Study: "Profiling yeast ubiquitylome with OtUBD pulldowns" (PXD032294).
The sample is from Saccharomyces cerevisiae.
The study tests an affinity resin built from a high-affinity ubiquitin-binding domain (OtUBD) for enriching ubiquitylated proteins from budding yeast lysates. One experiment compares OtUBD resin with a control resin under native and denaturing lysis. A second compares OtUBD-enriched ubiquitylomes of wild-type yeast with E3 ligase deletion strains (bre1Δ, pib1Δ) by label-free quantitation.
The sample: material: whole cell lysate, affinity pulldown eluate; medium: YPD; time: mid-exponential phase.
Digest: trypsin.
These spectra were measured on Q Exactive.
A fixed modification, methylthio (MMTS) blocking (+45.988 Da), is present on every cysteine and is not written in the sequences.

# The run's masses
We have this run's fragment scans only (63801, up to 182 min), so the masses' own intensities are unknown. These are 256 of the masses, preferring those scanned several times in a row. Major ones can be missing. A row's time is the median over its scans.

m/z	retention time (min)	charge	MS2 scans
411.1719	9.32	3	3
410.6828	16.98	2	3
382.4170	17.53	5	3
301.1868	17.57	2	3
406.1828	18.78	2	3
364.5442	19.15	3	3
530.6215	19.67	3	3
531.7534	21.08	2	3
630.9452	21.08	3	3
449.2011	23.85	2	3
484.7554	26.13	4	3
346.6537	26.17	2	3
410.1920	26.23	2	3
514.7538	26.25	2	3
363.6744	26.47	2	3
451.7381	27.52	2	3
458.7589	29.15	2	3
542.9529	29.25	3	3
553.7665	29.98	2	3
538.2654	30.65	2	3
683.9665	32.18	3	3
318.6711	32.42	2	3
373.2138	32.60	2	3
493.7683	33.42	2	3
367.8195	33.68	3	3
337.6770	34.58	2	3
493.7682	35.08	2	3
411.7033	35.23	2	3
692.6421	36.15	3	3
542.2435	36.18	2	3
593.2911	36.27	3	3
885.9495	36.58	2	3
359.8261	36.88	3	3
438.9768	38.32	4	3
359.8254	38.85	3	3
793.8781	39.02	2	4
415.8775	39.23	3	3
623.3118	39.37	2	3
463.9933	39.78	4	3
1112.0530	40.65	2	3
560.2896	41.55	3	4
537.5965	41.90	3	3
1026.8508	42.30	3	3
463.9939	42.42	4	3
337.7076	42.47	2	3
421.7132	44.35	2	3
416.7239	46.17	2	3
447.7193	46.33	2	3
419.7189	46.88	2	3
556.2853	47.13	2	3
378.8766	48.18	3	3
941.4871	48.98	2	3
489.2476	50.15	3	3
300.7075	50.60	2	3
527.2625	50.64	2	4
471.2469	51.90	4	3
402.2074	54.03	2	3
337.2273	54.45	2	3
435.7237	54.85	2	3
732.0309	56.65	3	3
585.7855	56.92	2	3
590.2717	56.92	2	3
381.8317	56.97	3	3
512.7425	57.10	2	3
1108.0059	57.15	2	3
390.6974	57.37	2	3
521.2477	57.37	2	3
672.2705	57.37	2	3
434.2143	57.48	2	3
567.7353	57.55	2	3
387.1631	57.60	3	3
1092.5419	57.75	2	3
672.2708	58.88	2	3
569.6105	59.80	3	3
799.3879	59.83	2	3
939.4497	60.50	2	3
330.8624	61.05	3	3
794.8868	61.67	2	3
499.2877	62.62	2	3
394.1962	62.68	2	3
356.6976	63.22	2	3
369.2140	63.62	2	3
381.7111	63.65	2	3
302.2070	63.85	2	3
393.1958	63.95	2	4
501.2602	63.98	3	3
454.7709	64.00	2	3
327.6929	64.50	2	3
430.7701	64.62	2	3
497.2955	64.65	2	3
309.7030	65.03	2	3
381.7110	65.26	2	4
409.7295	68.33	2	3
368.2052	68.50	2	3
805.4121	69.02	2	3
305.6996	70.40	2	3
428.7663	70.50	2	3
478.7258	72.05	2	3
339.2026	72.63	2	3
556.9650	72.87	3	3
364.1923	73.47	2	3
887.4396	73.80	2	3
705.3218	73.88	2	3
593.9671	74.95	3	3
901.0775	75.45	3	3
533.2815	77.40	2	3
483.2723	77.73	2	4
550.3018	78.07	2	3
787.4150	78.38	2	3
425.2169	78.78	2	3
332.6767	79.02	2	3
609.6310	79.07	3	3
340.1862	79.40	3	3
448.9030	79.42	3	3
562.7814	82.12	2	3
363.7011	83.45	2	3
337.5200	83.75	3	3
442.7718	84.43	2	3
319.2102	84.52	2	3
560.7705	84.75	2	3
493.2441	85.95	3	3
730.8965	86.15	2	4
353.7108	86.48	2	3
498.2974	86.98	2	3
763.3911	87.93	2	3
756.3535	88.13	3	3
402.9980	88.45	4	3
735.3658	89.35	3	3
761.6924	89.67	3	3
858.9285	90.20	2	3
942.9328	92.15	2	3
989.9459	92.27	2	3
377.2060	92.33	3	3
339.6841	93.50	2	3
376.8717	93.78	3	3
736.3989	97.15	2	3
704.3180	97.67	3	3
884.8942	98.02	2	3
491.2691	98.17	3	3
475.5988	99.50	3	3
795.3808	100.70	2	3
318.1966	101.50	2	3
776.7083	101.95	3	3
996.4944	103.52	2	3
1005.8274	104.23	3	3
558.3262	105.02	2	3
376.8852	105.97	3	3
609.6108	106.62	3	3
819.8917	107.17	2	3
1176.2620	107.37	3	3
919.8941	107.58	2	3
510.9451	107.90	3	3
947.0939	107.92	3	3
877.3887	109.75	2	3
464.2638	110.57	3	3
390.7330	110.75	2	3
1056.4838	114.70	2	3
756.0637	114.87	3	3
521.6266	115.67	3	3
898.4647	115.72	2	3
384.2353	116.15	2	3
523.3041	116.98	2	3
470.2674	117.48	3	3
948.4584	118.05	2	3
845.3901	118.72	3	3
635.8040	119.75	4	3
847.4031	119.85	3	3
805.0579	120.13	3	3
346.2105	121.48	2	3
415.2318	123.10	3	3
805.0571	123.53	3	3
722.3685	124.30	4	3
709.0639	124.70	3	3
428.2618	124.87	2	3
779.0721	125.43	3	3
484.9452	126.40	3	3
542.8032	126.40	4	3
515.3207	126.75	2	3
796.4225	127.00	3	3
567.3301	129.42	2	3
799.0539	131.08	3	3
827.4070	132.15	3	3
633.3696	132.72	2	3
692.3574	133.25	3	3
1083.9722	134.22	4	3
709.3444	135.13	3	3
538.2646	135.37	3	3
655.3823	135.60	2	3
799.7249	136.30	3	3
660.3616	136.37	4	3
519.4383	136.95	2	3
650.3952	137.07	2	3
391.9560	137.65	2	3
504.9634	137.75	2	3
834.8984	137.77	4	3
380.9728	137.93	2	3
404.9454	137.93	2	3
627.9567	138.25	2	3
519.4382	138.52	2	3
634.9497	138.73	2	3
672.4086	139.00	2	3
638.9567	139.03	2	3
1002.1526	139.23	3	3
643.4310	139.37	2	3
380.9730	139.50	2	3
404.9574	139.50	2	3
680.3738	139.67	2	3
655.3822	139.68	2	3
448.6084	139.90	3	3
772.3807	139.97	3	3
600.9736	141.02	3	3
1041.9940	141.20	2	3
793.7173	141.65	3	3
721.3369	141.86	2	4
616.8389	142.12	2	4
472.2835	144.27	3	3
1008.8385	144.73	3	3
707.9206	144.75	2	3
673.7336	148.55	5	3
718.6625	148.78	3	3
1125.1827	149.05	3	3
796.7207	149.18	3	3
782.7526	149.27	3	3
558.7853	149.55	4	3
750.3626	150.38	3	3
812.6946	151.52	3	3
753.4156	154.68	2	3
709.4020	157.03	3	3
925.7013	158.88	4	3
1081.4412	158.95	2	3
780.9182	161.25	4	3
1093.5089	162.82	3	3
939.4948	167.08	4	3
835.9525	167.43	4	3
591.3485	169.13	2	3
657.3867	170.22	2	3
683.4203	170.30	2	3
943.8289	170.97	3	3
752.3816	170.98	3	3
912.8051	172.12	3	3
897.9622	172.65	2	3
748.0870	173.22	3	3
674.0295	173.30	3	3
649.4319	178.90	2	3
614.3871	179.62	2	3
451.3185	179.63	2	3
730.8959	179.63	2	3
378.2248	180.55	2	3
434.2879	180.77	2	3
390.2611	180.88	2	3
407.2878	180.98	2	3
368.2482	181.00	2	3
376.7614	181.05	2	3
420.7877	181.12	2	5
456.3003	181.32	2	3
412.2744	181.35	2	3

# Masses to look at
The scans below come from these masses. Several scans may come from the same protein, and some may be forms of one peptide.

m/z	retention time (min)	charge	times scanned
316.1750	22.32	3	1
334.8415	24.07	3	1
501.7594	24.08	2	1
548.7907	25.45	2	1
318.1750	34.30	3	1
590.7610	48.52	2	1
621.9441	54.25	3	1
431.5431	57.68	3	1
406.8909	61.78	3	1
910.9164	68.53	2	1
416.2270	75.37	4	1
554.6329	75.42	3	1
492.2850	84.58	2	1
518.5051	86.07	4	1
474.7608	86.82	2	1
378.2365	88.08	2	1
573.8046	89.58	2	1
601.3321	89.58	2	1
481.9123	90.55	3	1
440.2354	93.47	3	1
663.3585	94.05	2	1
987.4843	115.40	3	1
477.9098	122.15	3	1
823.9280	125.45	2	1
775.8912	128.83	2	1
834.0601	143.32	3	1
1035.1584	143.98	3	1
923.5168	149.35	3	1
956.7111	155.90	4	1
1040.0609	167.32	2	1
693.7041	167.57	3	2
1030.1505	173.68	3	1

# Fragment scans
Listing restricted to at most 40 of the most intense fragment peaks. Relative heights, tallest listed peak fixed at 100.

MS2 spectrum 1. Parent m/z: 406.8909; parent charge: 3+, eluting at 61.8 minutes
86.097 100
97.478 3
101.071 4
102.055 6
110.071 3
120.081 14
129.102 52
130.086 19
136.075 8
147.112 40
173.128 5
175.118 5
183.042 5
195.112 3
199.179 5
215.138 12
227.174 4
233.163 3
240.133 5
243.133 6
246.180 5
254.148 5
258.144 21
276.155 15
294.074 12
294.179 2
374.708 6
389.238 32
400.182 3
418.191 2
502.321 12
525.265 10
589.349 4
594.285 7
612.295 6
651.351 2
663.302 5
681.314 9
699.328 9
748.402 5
Fragment annotation: y1 +K at 147.112, y2 +E at 276.155, y3 +L at 389.238, y4 +L at 502.321, y5 +S at 589.349, y1-H2O at 129.102, y1-NH3 at 130.086, y2-H2O at 258.144, b5-H2O at 525.265, b6-H2O at 612.295, b7-H2O at 699.328, a1 at 102.055, int LL-CO at 199.179, int LE-CO at 215.138, int LL at 227.174, int LE at 243.133, int KDSS at 418.191, L/I immonium at 86.097
Proposed peptide: EGIKDSSLLEK
P(correct): 0.99
Protein: Ubiquitin-binding protein CUE5 (CUE5, Q08412)

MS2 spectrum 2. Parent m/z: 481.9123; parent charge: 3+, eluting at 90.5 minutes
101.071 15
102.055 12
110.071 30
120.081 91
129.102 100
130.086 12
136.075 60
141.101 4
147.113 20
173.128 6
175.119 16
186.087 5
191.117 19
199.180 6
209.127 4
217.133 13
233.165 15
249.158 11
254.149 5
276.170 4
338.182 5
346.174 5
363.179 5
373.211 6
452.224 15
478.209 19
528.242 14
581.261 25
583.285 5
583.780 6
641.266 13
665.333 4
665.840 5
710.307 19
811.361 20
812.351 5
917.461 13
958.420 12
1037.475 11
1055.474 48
Fragment annotation: y1 +R at 175.119, y2 +Y at 338.182, y3 +N at 452.224, y4 +E at 581.261, y5 +E at 710.307, y6 +T at 811.361, y7 +F at 958.420, y8 +P at 1055.474, y8^2+ at 528.242, y8-H2O at 1037.475, y9-H2O^2+ at 583.285, y9-NH3^2+ at 583.780, a2 at 233.165, int FK at 276.170, int PFT at 346.174, E immonium at 102.055, F immonium at 120.081, Y immonium at 136.075
Proposed peptide: LFKPFTEENYR
P(correct): 0.99
Protein: E3 ubiquitin-protein ligase UBR1 (UBR1, P19812)

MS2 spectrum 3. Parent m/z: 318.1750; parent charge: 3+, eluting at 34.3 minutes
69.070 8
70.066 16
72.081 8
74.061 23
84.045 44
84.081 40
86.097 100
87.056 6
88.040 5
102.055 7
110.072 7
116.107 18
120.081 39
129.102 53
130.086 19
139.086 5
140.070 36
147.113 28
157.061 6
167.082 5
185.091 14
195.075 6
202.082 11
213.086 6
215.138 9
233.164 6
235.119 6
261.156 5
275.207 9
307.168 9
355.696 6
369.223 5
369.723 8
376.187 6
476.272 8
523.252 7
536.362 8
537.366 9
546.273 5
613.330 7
Fragment annotation: y1 +K at 147.113, y1^2+ at 74.061, y4 +SLE at 476.272, y5 +H at 613.330, y5^2+ at 307.168, y6^2+ +P at 355.696, y1-H2O at 129.102, y1-NH3 at 130.086, b5-H2O at 546.273, a2 at 215.138, P immonium at 70.066, E-H2O immonium at 84.045, K-NH3 immonium at 84.081, L/I immonium at 86.097, E immonium at 102.055, H immonium at 110.072
Proposed peptide: IEPHSLEK
P(correct): 0.99
Protein: Putative uncharacterized protein YHR045W (YHR045W, P38775)

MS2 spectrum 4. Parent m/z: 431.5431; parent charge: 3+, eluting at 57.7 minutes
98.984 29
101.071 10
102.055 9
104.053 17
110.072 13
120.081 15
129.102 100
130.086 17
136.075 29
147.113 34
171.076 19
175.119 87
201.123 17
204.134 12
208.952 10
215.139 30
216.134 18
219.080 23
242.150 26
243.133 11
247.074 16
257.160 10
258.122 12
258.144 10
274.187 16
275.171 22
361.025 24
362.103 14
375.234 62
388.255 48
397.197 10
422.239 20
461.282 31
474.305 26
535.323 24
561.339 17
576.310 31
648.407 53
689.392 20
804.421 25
Fragment annotation: y1 +K at 147.113, y4 +TGR at 461.282, y5 +D at 576.310, y6 +L at 689.392, y7 +D at 804.421, b2 +LE at 243.133, y1-H2O at 129.102, y1-NH3 at 130.086, a2 at 215.139, int DMD at 362.103, E immonium at 102.055, M immonium at 104.053
Proposed peptide: LEDMDLDTGRK
P(correct): 0.99
Protein: Histidine permease (HIP1, P06775)

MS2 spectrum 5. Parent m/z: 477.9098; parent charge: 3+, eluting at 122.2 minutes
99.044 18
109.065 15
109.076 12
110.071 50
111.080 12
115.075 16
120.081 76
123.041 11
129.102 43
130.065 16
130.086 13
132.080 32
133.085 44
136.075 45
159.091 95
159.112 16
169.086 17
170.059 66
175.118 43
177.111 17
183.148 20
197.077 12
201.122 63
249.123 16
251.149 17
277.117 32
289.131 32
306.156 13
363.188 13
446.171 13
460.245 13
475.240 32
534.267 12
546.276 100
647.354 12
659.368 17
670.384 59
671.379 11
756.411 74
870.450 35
Fragment annotation: y1 +R at 175.118, y3 +HY at 475.240, y4 +A at 546.276, y5 +L at 659.368, y6 +P at 756.411, y7 +N at 870.450, a2 at 306.156, int FE-CO at 249.123, int FE at 277.117, H immonium at 110.071, F immonium at 120.081, Y immonium at 136.075, W immonium at 159.091
Proposed peptide: WFEVNPLAHYR
P(correct): 0.99
Protein: Origin recognition complex subunit 1 (ORC1, P54784)

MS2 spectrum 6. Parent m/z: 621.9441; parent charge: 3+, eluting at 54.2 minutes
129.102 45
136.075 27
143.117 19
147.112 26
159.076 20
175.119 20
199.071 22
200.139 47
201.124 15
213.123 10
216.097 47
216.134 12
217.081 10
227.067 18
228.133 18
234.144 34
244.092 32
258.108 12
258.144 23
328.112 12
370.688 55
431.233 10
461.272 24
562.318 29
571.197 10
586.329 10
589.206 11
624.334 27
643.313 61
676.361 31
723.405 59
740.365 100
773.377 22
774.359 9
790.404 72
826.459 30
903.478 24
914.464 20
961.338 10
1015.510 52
Fragment annotation: y1 +K at 147.112, y2 +S at 234.144, y4 +NL at 461.272, y5 +T at 562.318, y6 +N at 676.361, y7 +N at 790.404, y8 +I at 903.478, b2 +NE at 244.092, b5 +DTE at 589.206, b8 +QED at 961.338, y1-H2O at 129.102, y2-H2O at 216.134, y7-NH3 at 773.377, b2-NH3 at 227.067, b5-H2O at 571.197, a2 at 216.097
Proposed peptide: NEDTEQEDINNTNLSK
P(correct): 0.99
Protein: Histidine permease (HIP1, P06775)

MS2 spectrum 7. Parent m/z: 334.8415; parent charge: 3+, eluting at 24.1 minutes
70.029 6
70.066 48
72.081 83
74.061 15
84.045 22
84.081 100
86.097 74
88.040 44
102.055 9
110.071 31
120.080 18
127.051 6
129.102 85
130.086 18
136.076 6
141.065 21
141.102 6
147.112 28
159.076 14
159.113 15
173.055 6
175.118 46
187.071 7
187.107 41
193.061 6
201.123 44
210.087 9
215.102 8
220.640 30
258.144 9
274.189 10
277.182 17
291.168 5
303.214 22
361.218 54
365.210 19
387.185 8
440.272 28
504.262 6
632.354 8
Fragment annotation: y1 +K at 147.112, y1^2+ at 74.061, y4 +VEE at 504.262, y5 +K at 632.354, y6^2+ +P at 365.210, b2 +DG at 173.055, y1-H2O at 129.102, y1-NH3 at 130.086, y2-H2O at 258.144, y3-H2O at 387.185, a1 at 88.040, P immonium at 70.066, V immonium at 72.081, E-H2O immonium at 84.045, K-NH3 immonium at 84.081, E immonium at 102.055
Proposed peptide: DGTPKVEEK
P(correct): 0.99
Protein: Ubiquitin-binding protein CUE5 (CUE5, Q08412)

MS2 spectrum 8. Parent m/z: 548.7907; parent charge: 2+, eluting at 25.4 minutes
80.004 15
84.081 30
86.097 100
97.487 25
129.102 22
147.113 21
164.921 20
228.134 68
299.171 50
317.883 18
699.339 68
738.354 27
Fragment annotation: y1 +K at 147.113, y6 at 699.339, b2 +LN at 228.134, b3 +A at 299.171, y1-H2O at 129.102, K-NH3 immonium at 84.081, L/I immonium at 86.097
Proposed peptide: LNAVHTANEK
P(correct): 0.90
Protein: Exocyst complex component SEC8 (SEC8, P32855)

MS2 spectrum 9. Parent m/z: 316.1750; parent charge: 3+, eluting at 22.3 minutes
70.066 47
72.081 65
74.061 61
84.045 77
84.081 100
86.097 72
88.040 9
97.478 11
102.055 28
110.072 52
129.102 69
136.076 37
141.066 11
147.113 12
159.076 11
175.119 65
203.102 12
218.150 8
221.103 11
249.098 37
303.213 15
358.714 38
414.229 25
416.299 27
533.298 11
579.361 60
Fragment annotation: y1 +R at 175.119, y2 +K at 303.213, y3 +L at 416.299, y4 +Y at 579.361, y5^2+ +H at 358.714, y6-H2O^2+ at 414.229, a1 at 74.061, a2 at 203.102, E-H2O immonium at 84.045, K-NH3 immonium at 84.081, L/I immonium at 86.097, E immonium at 102.055, H immonium at 110.072, Y immonium at 136.076
Proposed peptide: TEHYLKR
P(correct): 0.99
Protein: Origin recognition complex subunit 1 (ORC1, P54784)

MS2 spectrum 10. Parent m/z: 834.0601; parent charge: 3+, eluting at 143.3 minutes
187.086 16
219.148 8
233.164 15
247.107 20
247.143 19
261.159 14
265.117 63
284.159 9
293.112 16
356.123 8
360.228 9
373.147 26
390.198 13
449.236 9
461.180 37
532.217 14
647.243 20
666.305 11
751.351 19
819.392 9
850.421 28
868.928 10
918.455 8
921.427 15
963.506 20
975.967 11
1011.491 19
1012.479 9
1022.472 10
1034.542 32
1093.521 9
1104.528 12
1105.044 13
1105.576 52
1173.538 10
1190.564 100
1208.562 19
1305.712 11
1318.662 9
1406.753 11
Fragment annotation: y3 +NEK at 390.198, y5 +FE at 666.305, y8 +SPA at 921.427, y9 +T at 1022.472, y10 +A at 1093.521, y11 +P at 1190.564, y12 +K at 1318.662, y15^2+ +DGF at 819.392, y16^2+ +V at 868.928, y17^2+ +V at 918.455, y18^2+ +D at 975.967, y19^2+ +A at 1011.491, y20^2+ +W at 1104.528, b2 +EY at 293.112, y3-NH3^2+ at 187.086, y11-NH3 at 1173.538, b3-H2O at 461.180, b4-H2O at 532.217, b5-H2O at 647.243, a2 at 265.117, int WAD at 373.147
Proposed peptide: EYWADVVDGFKPATSPAFENEK
P(correct): 0.99
Protein: Histidine permease (HIP1, P06775)

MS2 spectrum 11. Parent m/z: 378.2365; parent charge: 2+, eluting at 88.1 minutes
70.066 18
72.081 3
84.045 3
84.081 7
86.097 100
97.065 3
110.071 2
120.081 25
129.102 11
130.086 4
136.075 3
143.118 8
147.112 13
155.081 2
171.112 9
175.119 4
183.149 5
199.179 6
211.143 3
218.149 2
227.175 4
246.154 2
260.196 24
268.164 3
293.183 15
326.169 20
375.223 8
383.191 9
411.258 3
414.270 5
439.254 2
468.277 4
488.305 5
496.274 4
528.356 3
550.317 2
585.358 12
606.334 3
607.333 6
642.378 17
Fragment annotation: y1 +K at 147.112, y2 +I at 260.196, y3 +D at 375.223, y4 +L at 488.305, y5 +P at 585.358, y5^2+ at 293.183, y6 +G at 642.378, b2 +LG at 171.112, b3 +P at 268.164, b5 +LD at 496.274, y1-H2O at 129.102, y1-NH3 at 130.086, a2 at 143.118, a5 at 468.277, int GP at 155.081, int PL-CO at 183.149, int PL at 211.143, int PLD at 326.169, int GPLD at 383.191, int PLDI at 439.254, P immonium at 70.066, K-NH3 immonium at 84.081, L/I immonium at 86.097
Proposed peptide: LGPLDIK
P(correct): 0.99
Protein: Delta(14)-sterol reductase ERG24 (ERG24, P32462)

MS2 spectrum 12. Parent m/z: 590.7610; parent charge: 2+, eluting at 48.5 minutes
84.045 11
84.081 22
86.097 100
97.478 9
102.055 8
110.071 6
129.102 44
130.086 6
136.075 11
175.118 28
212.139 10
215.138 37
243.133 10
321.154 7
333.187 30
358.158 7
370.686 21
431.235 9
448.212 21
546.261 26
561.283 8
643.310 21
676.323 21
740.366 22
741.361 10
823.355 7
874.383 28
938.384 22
Fragment annotation: y1 +R at 175.118, y3 +TG at 333.187, y4 +D at 448.212, y6 +DL at 676.323, y7 +M(+15.99) at 823.355, y8 +D at 938.384, b2 +LE at 243.133, b3 +D at 358.158, y8-CH4SO at 874.383, a2 at 215.138, E-H2O immonium at 84.045, L/I immonium at 86.097, E immonium at 102.055
Proposed peptide: LEDM(+15.99)DLDTGR
P(correct): 0.99
Protein: Histidine permease (HIP1, P06775)

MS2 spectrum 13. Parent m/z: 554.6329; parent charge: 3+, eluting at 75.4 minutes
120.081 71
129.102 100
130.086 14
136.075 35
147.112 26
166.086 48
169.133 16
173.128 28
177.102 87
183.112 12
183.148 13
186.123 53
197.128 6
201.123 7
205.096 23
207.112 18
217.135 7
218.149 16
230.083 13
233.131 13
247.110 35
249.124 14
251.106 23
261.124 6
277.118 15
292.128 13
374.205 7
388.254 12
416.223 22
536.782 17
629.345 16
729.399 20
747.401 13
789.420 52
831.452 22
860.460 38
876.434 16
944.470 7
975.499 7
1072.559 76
Fragment annotation: y1 +K at 147.112, y6 at 747.401, y6^2+ at 374.205, y7 +E at 876.434, y8 +V at 975.499, y9 +P at 1072.559, y9^2+ at 536.782, y11^2+ +GK at 629.345, y13^2+ +SI at 729.399, b2 +GF at 205.096, b3 +S at 292.128, y1-H2O at 129.102, y1-NH3 at 130.086, a2 at 177.102, F immonium at 120.081
Proposed peptide: GFSIGKPVESDRLEK
P(correct): 0.99
Protein: Putative uncharacterized protein YHR045W (YHR045W, P38775)

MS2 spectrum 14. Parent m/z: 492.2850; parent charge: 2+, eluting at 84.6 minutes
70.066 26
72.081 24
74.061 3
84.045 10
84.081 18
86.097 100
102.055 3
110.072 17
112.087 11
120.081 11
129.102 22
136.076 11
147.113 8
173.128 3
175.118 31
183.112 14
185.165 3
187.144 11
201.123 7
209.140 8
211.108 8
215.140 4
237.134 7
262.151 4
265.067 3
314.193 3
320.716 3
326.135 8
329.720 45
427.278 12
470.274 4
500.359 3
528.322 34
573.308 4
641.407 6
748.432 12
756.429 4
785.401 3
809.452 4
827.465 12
Fragment annotation: y1 +R at 175.118, y5^2+ at 329.720, b2 +(-17.03)-QV at 211.108, b3 +D at 326.135, b7 at 809.452, y2-NH3 at 314.193, y3-NH3 at 427.278, y4-NH3 at 528.322, y5-NH3 at 641.407, y5-H2O^2+ at 320.716, y6-NH3 at 756.429, a1 at 84.045, a2 at 183.112, int LT-CO at 187.144, int LT at 215.140, V immonium at 72.081, T immonium at 74.061, L/I immonium at 86.097, R-NH3 immonium at 112.087
Proposed peptide: (-17.03)-QVDLTLRR
P(correct): 0.90
Protein: Histidine permease (HIP1, P06775)

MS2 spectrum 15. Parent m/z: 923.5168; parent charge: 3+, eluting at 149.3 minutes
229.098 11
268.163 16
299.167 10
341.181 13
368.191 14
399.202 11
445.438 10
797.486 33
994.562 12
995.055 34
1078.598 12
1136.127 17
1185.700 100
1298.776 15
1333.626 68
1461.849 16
Fragment annotation: y7 at 797.486, y10 +PYK at 1185.700, y11 +I at 1298.776, y12 +Y at 1461.849, y17^2+ at 994.562, y19^2+ +PA at 1078.598, b3 +LAN at 299.167, b4-H2O at 368.191, int KPD at 341.181
Proposed peptide: LANSLNPAPLTNTYIPYKPDAILIR
P(correct): 0.90
Protein: Uncharacterized protein YML020W (YML020W, Q03722)

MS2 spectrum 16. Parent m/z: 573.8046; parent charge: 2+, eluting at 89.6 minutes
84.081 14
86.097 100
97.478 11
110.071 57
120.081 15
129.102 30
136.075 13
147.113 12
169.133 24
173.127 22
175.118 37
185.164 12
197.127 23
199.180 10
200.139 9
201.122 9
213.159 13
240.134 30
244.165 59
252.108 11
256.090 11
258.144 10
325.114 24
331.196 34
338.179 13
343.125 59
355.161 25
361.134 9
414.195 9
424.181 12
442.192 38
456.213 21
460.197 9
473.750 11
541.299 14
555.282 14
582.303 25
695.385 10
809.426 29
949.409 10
Fragment annotation: y1 +R at 175.118, y4 +PYF at 582.303, y5 +L at 695.385, y6 +N at 809.426, y7^2+ +H at 473.750, b2 +SI at 201.122, b3 +H at 338.179, a2 at 173.127, L/I immonium at 86.097, H immonium at 110.071, F immonium at 120.081, Y immonium at 136.075
Proposed peptide: SIHNLPYFR
P(correct): 0.98
Protein: E3 ubiquitin-protein ligase UBR1 (UBR1, P19812)

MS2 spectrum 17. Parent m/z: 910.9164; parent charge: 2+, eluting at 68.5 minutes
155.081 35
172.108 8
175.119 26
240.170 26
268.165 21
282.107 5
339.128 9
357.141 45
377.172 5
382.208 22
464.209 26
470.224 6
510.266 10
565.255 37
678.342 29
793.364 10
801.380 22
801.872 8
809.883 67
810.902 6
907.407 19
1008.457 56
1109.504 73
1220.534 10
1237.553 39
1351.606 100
Fragment annotation: y1 +R at 175.119, y3 +SD at 377.172, y4 +S at 464.209, y5 +T at 565.255, y6 +I at 678.342, y7 +D at 793.364, y8 +N at 907.407, y9 +T at 1008.457, y10 +T at 1109.504, y11 +Q at 1237.553, y12 +N at 1351.606, y15^2+ +PGI at 809.883, b4 at 357.141, b5 +I at 470.224, y11-NH3 at 1220.534, y15-NH3^2+ at 801.380, b3-H2O at 282.107, b4-H2O at 339.128, int PG at 155.081, int PGI at 268.165, int PGIN at 382.208, int PGINQ at 510.266
Proposed peptide: DSPGINQTTNDITSSDR
P(correct): 0.99
Protein: Histidine permease (HIP1, P06775)

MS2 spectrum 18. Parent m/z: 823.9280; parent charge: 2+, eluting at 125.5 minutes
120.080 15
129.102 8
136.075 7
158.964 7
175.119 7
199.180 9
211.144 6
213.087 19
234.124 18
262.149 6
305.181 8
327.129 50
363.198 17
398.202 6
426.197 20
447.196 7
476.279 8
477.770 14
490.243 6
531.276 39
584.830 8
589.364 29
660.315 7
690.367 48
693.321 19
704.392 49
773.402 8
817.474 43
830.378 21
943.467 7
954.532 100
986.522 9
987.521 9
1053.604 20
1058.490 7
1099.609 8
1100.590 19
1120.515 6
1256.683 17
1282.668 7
Fragment annotation: y1 +R at 175.119, y2 +S at 262.149, y3 +T at 363.198, y4 +L at 476.279, y5 +L at 589.364, y6 +D at 704.392, y7 +I at 817.474, y8 +H at 954.532, y8^2+ at 477.770, y9 +V at 1053.604, y11 +DN at 1282.668, y12^2+ +P at 690.367, b7 at 693.321, b8 +H at 830.378, b9 +I at 943.467, b10 +D at 1058.490, int PD at 213.087, int PDN at 327.129, int VPDN at 426.197
Proposed peptide: (-17.03)-QGVPDNVHIDLLTSR
P(correct): 0.99
Protein: E3 ubiquitin-protein ligase UBR1 (UBR1, P19812)

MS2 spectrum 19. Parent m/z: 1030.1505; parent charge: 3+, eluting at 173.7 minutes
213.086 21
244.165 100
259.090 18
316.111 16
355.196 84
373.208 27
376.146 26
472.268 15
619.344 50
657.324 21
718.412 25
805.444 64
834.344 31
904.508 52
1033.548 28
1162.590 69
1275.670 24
Fragment annotation: y2 +PK at 244.165, y3 +E at 373.208, y4 +V at 472.268, y5 +F at 619.344, y6 +V at 718.412, y7 +S at 805.444, y8 +V at 904.508, y9 +E at 1033.548, y10 +E at 1162.590, y11 +L at 1275.670, y3-H2O at 355.196, b6-H2O at 657.324, int PD at 213.086, int EE at 259.090, int DEA at 316.111, int PDY at 376.146
Proposed peptide: SVPDYLTEDTTEFDEALEEVSVFVEPK
P(correct): 0.90
Protein: E3 ubiquitin-protein ligase UBR1 (UBR1, P19812)

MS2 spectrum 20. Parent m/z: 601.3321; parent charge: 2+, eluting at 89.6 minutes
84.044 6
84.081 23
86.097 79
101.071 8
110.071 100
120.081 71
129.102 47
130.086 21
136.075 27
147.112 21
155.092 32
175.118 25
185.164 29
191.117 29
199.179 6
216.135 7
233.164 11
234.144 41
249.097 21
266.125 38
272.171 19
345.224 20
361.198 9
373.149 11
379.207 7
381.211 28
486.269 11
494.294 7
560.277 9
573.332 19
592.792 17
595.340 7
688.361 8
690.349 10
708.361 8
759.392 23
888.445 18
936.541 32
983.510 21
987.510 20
Fragment annotation: y1 +K at 147.112, y2 +S at 234.144, y3 +F at 381.211, y4 +I at 494.294, y5 +T at 595.340, y8 +IVE at 936.541, b2 +HQ at 266.125, b3 +I at 379.207, b6 +VET at 708.361, y1-H2O at 129.102, y1-NH3 at 130.086, y2-H2O at 216.135, b2-NH3 at 249.097, b3-H2O at 361.198, b6-H2O at 690.349, E-H2O immonium at 84.044, K-NH3 immonium at 84.081, L/I immonium at 86.097, Q immonium at 101.071, H immonium at 110.071, F immonium at 120.081
Proposed peptide: HQIVETIFSK
P(correct): 0.99
Protein: Origin recognition complex subunit 1 (ORC1, P54784)

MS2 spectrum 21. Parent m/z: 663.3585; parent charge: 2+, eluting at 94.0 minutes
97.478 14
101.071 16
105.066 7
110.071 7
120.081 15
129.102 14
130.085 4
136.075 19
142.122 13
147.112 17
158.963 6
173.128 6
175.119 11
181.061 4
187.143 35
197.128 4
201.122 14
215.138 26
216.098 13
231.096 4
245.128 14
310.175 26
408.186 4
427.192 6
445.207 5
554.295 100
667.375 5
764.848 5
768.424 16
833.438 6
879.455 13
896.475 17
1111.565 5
Fragment annotation: y1 +K at 147.112, y2 +Y at 310.175, y4 +PF at 554.295, y5 +I at 667.375, y6 +T at 768.424, y7 +Q at 896.475, y9 +SQ at 1111.565, b2 +IT at 215.138, y1-H2O at 129.102, y1-NH3 at 130.085, y7-NH3 at 879.455, b2-H2O at 197.128, a2 at 187.143, int SQ at 216.098, int PF at 245.128, int PFY at 408.186, Q immonium at 101.071, F immonium at 120.081, Y immonium at 136.075
Proposed peptide: ITSQQTIPFYK
P(correct): 0.99
Protein: E3 ubiquitin-protein ligase UBR1 (UBR1, P19812)

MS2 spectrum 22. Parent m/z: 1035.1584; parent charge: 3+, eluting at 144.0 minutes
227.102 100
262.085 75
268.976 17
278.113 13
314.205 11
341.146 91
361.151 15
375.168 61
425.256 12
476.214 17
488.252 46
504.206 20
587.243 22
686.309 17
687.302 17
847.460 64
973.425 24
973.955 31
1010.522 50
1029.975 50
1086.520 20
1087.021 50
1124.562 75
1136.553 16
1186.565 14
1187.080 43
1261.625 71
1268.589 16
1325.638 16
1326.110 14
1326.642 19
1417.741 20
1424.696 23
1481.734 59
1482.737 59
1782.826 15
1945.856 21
Fragment annotation: y8 at 847.460, y9 +Y at 1010.522, y10 +N at 1124.562, y11 +H at 1261.625, y12 +Y at 1424.696, y16 at 1945.856, y16^2+ at 973.425, y17^2+ +I at 1029.975, y18^2+ +I at 1086.520, y20^2+ +TV at 1186.565, int TVI at 314.205, int PEN at 341.146, int PENY at 504.206, y18^2+ iso1 at 1087.021
Proposed peptide: IDPENYTVIIYNDEYHNYSQATTALR
P(correct): 0.90
Protein: E3 ubiquitin-protein ligase UBR1 (UBR1, P19812)

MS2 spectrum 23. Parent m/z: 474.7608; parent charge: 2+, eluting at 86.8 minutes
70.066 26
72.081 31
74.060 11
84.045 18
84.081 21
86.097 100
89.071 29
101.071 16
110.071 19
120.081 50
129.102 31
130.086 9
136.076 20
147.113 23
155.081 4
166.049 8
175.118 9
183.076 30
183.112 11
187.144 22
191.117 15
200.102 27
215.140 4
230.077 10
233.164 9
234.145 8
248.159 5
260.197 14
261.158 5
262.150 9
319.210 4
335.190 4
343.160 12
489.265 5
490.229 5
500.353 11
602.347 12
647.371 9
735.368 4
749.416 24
Fragment annotation: y1 +K at 147.113, y2 +L at 260.197, y4 +ND at 489.265, y5 +L at 602.347, y6 +F at 749.416, b2 +AQ at 200.102, y1-H2O at 129.102, y1-NH3 at 130.086, b2-NH3 at 183.076, int ND at 230.077, int FL-CO at 233.164, int FL at 261.158, int LND at 343.160, int FLND at 490.229, Q-NH3 immonium at 84.045, K-NH3 immonium at 84.081, L/I immonium at 86.097, Q immonium at 101.071, F immonium at 120.081
Proposed peptide: AQFLNDLK
P(correct): 0.99
Protein: E3 ubiquitin-protein ligase UBR1 (UBR1, P19812)

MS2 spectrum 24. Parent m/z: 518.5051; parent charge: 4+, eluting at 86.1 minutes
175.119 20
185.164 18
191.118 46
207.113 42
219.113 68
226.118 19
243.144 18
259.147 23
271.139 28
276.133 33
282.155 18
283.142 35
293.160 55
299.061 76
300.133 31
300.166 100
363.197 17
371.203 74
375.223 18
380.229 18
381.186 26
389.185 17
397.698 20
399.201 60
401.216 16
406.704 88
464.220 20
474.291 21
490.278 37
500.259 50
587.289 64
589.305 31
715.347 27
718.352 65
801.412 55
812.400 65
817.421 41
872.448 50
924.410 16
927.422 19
Fragment annotation: y1 +R at 175.119, y3 +TS at 363.197, y4 +H at 500.259, y5 +S at 587.289, y6 +Q at 715.347, y7 +P at 812.400, y7^2+ at 406.704, y8 +D at 927.422, y8^2+ at 464.220, y7-H2O^2+ at 397.698, b4-H2O at 380.229, b5-H2O^2+ at 259.147, b6-NH3 at 589.305, b7-NH3 at 718.352, b8-NH3 at 817.421
Proposed peptide: QGLVHAEVFYDPQSHTSR
P(correct): 0.90
Protein: Adenine deaminase (AAH1, P53909)

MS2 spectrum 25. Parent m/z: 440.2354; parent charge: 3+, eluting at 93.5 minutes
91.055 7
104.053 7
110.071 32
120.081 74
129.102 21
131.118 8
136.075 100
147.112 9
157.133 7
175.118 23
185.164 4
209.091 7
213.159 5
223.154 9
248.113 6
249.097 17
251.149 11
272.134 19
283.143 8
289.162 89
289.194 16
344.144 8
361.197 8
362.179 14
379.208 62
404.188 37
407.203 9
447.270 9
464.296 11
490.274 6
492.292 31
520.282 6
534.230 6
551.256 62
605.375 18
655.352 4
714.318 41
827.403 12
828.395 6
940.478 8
Fragment annotation: y1 +R at 175.118, y2 +N at 289.162, y3 +D at 404.188, y4 +F at 551.256, y5 +Y at 714.318, y6 +L at 827.403, y7 +I at 940.478, b3 +LQH at 379.208, b4 +I at 492.292, b5 +L at 605.375, y2-NH3 at 272.134, y4-NH3 at 534.230, b3-H2O at 361.197, b3-NH3 at 362.179, a4 at 464.296, int HI-CO at 223.154, int HI at 251.149, H immonium at 110.071, F immonium at 120.081, Y immonium at 136.075
Proposed peptide: LQHILYFDNR
P(correct): 0.99
Protein: E3 ubiquitin-protein ligase UBR1 (UBR1, P19812)

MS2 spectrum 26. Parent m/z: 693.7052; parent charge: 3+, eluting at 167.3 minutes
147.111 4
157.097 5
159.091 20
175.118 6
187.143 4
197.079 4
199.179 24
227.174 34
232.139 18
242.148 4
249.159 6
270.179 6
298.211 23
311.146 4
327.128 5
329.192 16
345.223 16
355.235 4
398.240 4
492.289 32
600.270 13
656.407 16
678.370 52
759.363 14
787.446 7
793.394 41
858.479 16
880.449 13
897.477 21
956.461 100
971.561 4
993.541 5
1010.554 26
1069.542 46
Fragment annotation: y1 +R at 175.118, y2 +G at 232.139, y3 +I at 345.223, y4 +F at 492.289, y5 +W at 678.370, y6 +D at 793.394, y7 +Y at 956.461, y8 +I at 1069.542, b2 +IL at 227.174, b3 +A at 298.211, b10 at 897.477, b11 +I at 1010.554, b10-NH3 at 880.449, b11-NH3 at 993.541, a2 at 199.179, int ALG at 242.148, int LALG at 355.235, int GNII at 398.240, W immonium at 159.091
Proposed peptide: ILALGGNSGNIIYDWFIGR
P(correct): 0.99
Protein: Delta(14)-sterol reductase ERG24 (ERG24, P32462)

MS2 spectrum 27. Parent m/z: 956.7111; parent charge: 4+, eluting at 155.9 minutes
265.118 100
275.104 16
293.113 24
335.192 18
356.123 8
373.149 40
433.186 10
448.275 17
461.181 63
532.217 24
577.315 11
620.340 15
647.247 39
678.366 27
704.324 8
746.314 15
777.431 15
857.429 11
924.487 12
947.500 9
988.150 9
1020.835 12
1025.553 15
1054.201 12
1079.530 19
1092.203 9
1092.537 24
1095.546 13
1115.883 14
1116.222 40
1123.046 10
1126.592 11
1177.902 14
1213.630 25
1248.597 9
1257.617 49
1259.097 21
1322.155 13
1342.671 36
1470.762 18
Fragment annotation: y3 +TSK at 335.192, y4 +L at 448.275, y5 +E at 577.315, y6 +T at 678.366, y7 +V at 777.431, y9 +TF at 1025.553, y10 +T at 1126.592, y11 +S at 1213.630, y12 +E at 1342.671, y13 +K at 1470.762, y15^2+ +NE at 857.429, y19^2+ at 1079.530, y20^2+ +S at 1123.046, y23^2+ +PAT at 1257.617, y28^3+ at 1020.835, y30^3+ +DV at 1092.203, y31^3+ +A at 1115.883, y32^3+ +W at 1177.902, b2 +EY at 293.113, b12^2+ at 704.324, y23-H2O^2+ at 1248.597, b2-H2O at 275.104, b3-H2O at 461.181, b4-H2O at 532.217, b5-H2O at 647.247, b6-H2O at 746.314, a2 at 265.118, int WAD at 373.149, y30^3+ iso1 at 1092.537, y31^3+ iso1 at 1116.222
Proposed peptide: EYWADVVDGFKPATSPAFENEKESTTFVTELTSK
P(correct): 0.99
Protein: Histidine permease (HIP1, P06775)

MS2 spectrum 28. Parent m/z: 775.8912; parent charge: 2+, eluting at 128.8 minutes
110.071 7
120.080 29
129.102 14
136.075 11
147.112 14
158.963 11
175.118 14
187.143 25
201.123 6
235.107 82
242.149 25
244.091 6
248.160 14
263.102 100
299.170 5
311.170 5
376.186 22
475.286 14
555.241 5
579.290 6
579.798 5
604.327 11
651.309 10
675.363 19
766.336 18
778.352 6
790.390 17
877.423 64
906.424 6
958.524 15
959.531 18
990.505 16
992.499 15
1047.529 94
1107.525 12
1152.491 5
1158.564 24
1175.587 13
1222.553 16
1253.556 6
Fragment annotation: y1 +K at 147.112, y2 +T at 248.160, y4 +QV at 475.286, y5 +E at 604.327, y6 +A at 675.363, y7 +D at 790.390, y8 +S at 877.423, y9 +L at 990.505, y10 +G at 1047.529, y11 +Q at 1175.587, b2 +DF at 263.102, b3 +L at 376.186, y1-H2O at 129.102, y11-NH3 at 1158.564, y11-H2O^2+ at 579.290, a2 at 235.107, int LS at 201.123, int LQ at 242.149, int LQG at 299.170, F immonium at 120.080
Proposed peptide: DFLQGLSDAEQVTK
P(correct): 0.99
Protein: E3 ubiquitin-protein ligase UBR1 (UBR1, P19812)

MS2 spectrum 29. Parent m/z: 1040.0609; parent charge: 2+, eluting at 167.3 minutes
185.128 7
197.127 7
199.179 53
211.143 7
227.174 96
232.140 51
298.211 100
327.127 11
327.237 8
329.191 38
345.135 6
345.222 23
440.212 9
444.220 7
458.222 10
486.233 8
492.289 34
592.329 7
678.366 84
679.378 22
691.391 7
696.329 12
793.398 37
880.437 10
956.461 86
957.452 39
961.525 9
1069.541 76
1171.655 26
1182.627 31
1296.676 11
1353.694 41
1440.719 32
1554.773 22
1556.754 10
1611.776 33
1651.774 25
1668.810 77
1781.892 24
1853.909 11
Same neutral mass as scan 26, at another charge and at about the same time. Shared peaks include that scan's b3, y2, y3, y4, y5, y6, y7 and y8.
Fragment annotation: y2 +GR at 232.140, y3 +I at 345.222, y4 +F at 492.289, y5 +W at 678.366, y6 +D at 793.398, y7 +Y at 956.461, y8 +I at 1069.541, y9 +I at 1182.627, y10 +N at 1296.676, y11 +G at 1353.694, y12 +S at 1440.719, y13 +N at 1554.773, y14 +G at 1611.776, y15 +G at 1668.810, y16 +L at 1781.892, b2 +IL at 227.174, b3 +A at 298.211, y15-NH3 at 1651.774, b10-NH3 at 880.437, a2 at 199.179, int LA at 185.128
Proposed peptide: ILALGGNSGNIIYDWFIGR
P(correct): 0.90
Protein: Delta(14)-sterol reductase ERG24 (ERG24, P32462)

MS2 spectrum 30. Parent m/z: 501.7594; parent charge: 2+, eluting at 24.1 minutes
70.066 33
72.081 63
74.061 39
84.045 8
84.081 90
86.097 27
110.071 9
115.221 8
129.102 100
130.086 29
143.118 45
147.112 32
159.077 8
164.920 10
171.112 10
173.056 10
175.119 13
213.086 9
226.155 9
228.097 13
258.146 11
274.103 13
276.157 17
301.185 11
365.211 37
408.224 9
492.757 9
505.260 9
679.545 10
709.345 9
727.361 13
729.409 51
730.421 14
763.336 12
The same neutral mass as scan 7, in a different charge state and at about the same time. The peaks in common include that scan's b2, y1 and y6^2+.
Fragment annotation: y1 +K at 147.112, y2 +E at 276.157, y6 at 729.409, y6^2+ at 365.211, b2 +DG at 173.056, b3 +T at 274.103, b7 at 727.361, y1-H2O at 129.102, y1-NH3 at 130.086, y2-H2O at 258.146, b7-H2O at 709.345, p-H2O^2+ at 492.757, int GT at 159.077, int PK at 226.155, P immonium at 70.066, V immonium at 72.081, T immonium at 74.061, E-H2O immonium at 84.045, K-NH3 immonium at 84.081
Proposed peptide: DGTPKVEEK
P(correct): 0.98
Protein: Ubiquitin-binding protein CUE5 (CUE5, Q08412)

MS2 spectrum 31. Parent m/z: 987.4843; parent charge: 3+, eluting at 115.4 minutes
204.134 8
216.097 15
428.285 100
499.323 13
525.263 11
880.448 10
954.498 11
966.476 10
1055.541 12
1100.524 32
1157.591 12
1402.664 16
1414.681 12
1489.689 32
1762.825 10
Fragment annotation: y2 +GK at 204.134, y5 +ASY at 525.263, y10 at 1100.524, y13 +SQV at 1414.681, b2 +SQ at 216.097, b9 at 966.476
Proposed peptide: SQIGSHLQDVVNEHSQVFNTNVASYGK with an M+2 precursor
P(correct): 0.60
Protein: Exocyst complex component SEC8 (SEC8, P32855), if the peptide is right

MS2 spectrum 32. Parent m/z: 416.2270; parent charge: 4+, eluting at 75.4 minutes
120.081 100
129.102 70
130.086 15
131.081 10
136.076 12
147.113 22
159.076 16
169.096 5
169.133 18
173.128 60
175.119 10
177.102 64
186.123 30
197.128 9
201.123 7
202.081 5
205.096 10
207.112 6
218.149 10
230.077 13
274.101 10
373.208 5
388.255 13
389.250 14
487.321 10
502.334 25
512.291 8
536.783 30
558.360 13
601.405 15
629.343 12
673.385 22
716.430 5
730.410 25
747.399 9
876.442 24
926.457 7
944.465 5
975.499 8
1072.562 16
The same neutral mass as scan 13, at another charge and at about the same time. Recurring here: scan 13's b2, y1, y6, y7, y9, y9^2+ and y11^2+.
Fragment annotation: y1 +K at 147.113, y6 at 747.399, y7 +E at 876.442, y9 +PV at 1072.562, y9^2+ at 536.783, y11^2+ +GK at 629.343, b2 +GF at 205.096, y1-H2O at 129.102, y1-NH3 at 130.086, a2 at 177.102, int PV-CO at 169.133, int SI-CO at 173.128, int GK at 186.123, int PV at 197.128, int SI at 201.123, F immonium at 120.081
Proposed peptide: GFSIGKPVESDRLEK
P(correct): 0.99
Protein: Putative uncharacterized protein YHR045W (YHR045W, P38775)

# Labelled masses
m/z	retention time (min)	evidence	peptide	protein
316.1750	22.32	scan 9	TEHYLKR	ORC1
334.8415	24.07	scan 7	DGTPKVEEK	CUE5
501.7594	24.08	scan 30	DGTPKVEEK	CUE5
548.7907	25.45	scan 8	LNAVHTANEK	SEC8
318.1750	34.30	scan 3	IEPHSLEK	YHR045W
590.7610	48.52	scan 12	LEDM(+15.99)DLDTGR	HIP1
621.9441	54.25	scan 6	NEDTEQEDINNTNLSK	HIP1
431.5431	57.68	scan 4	LEDMDLDTGRK	HIP1
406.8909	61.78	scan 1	EGIKDSSLLEK	CUE5
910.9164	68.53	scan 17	DSPGINQTTNDITSSDR	HIP1
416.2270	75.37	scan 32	GFSIGKPVESDRLEK	YHR045W
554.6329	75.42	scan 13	GFSIGKPVESDRLEK	YHR045W
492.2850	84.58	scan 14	(-17.03)-QVDLTLRR	HIP1
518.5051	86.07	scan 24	QGLVHAEVFYDPQSHTSR	AAH1
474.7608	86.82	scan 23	AQFLNDLK	UBR1
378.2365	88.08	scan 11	LGPLDIK	ERG24
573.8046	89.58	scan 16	SIHNLPYFR	UBR1
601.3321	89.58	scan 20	HQIVETIFSK	ORC1
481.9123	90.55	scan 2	LFKPFTEENYR	UBR1
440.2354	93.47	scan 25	LQHILYFDNR	UBR1
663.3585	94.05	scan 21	ITSQQTIPFYK	UBR1
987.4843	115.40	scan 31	SQIGSHLQDVVNEHSQVFNTNVASYGK with an M+2 precursor (uncertain)	SEC8, if the peptide is right
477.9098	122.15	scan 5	WFEVNPLAHYR	ORC1
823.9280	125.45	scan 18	(-17.03)-QGVPDNVHIDLLTSR	UBR1
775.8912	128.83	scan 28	DFLQGLSDAEQVTK	UBR1
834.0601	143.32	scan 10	EYWADVVDGFKPATSPAFENEK	HIP1
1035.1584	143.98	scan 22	IDPENYTVIIYNDEYHNYSQATTALR	UBR1
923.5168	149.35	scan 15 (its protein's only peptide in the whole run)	LANSLNPAPLTNTYIPYKPDAILIR	YML020W (rests on one peptide)
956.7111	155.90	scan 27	EYWADVVDGFKPATSPAFENEKESTTFVTELTSK	HIP1
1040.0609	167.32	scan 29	ILALGGNSGNIIYDWFIGR	ERG24
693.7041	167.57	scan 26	ILALGGNSGNIIYDWFIGR	ERG24
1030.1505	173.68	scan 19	SVPDYLTEDTTEFDEALEEVSVFVEPK	UBR1

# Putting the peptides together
- Scans 1, 7 and 30: 2 peptides of Ubiquitin-binding protein CUE5 (CUE5, Q08412). These scans cover residues 5-15 and 48-56 of its 411 residues.
- Scans 2, 16, 18, 19, 21, 22, 23, 25 and 28: 9 peptides of E3 ubiquitin-protein ligase UBR1 (UBR1, P19812). These scans cover residues 21-29, 96-106, 269-276, 306-346, 503-512, 939-965, 1361-1371 and 1512-1525 of its 1950 residues.
- Scans 3, 13 and 32: 2 peptides of Putative uncharacterized protein YHR045W (YHR045W, P38775). These scans cover residues 384-391 and 511-525 of its 560 residues.
- Scans 4, 6, 10, 12, 14, 17 and 27: 7 peptides of Histidine permease (HIP1, P06775). These scans cover residues 9-42, 53-69, 73-88 and 561-579 of its 603 residues.
- Scans 5, 9 and 20: 3 peptides of Origin recognition complex subunit 1 (ORC1, P54784). These scans cover residues 37-43, 93-103 and 416-425 of its 914 residues.
- Scans 11, 26 and 29: 2 peptides of Delta(14)-sterol reductase ERG24 (ERG24, P32462). These scans cover residues 183-201 and 207-213 of its 438 residues.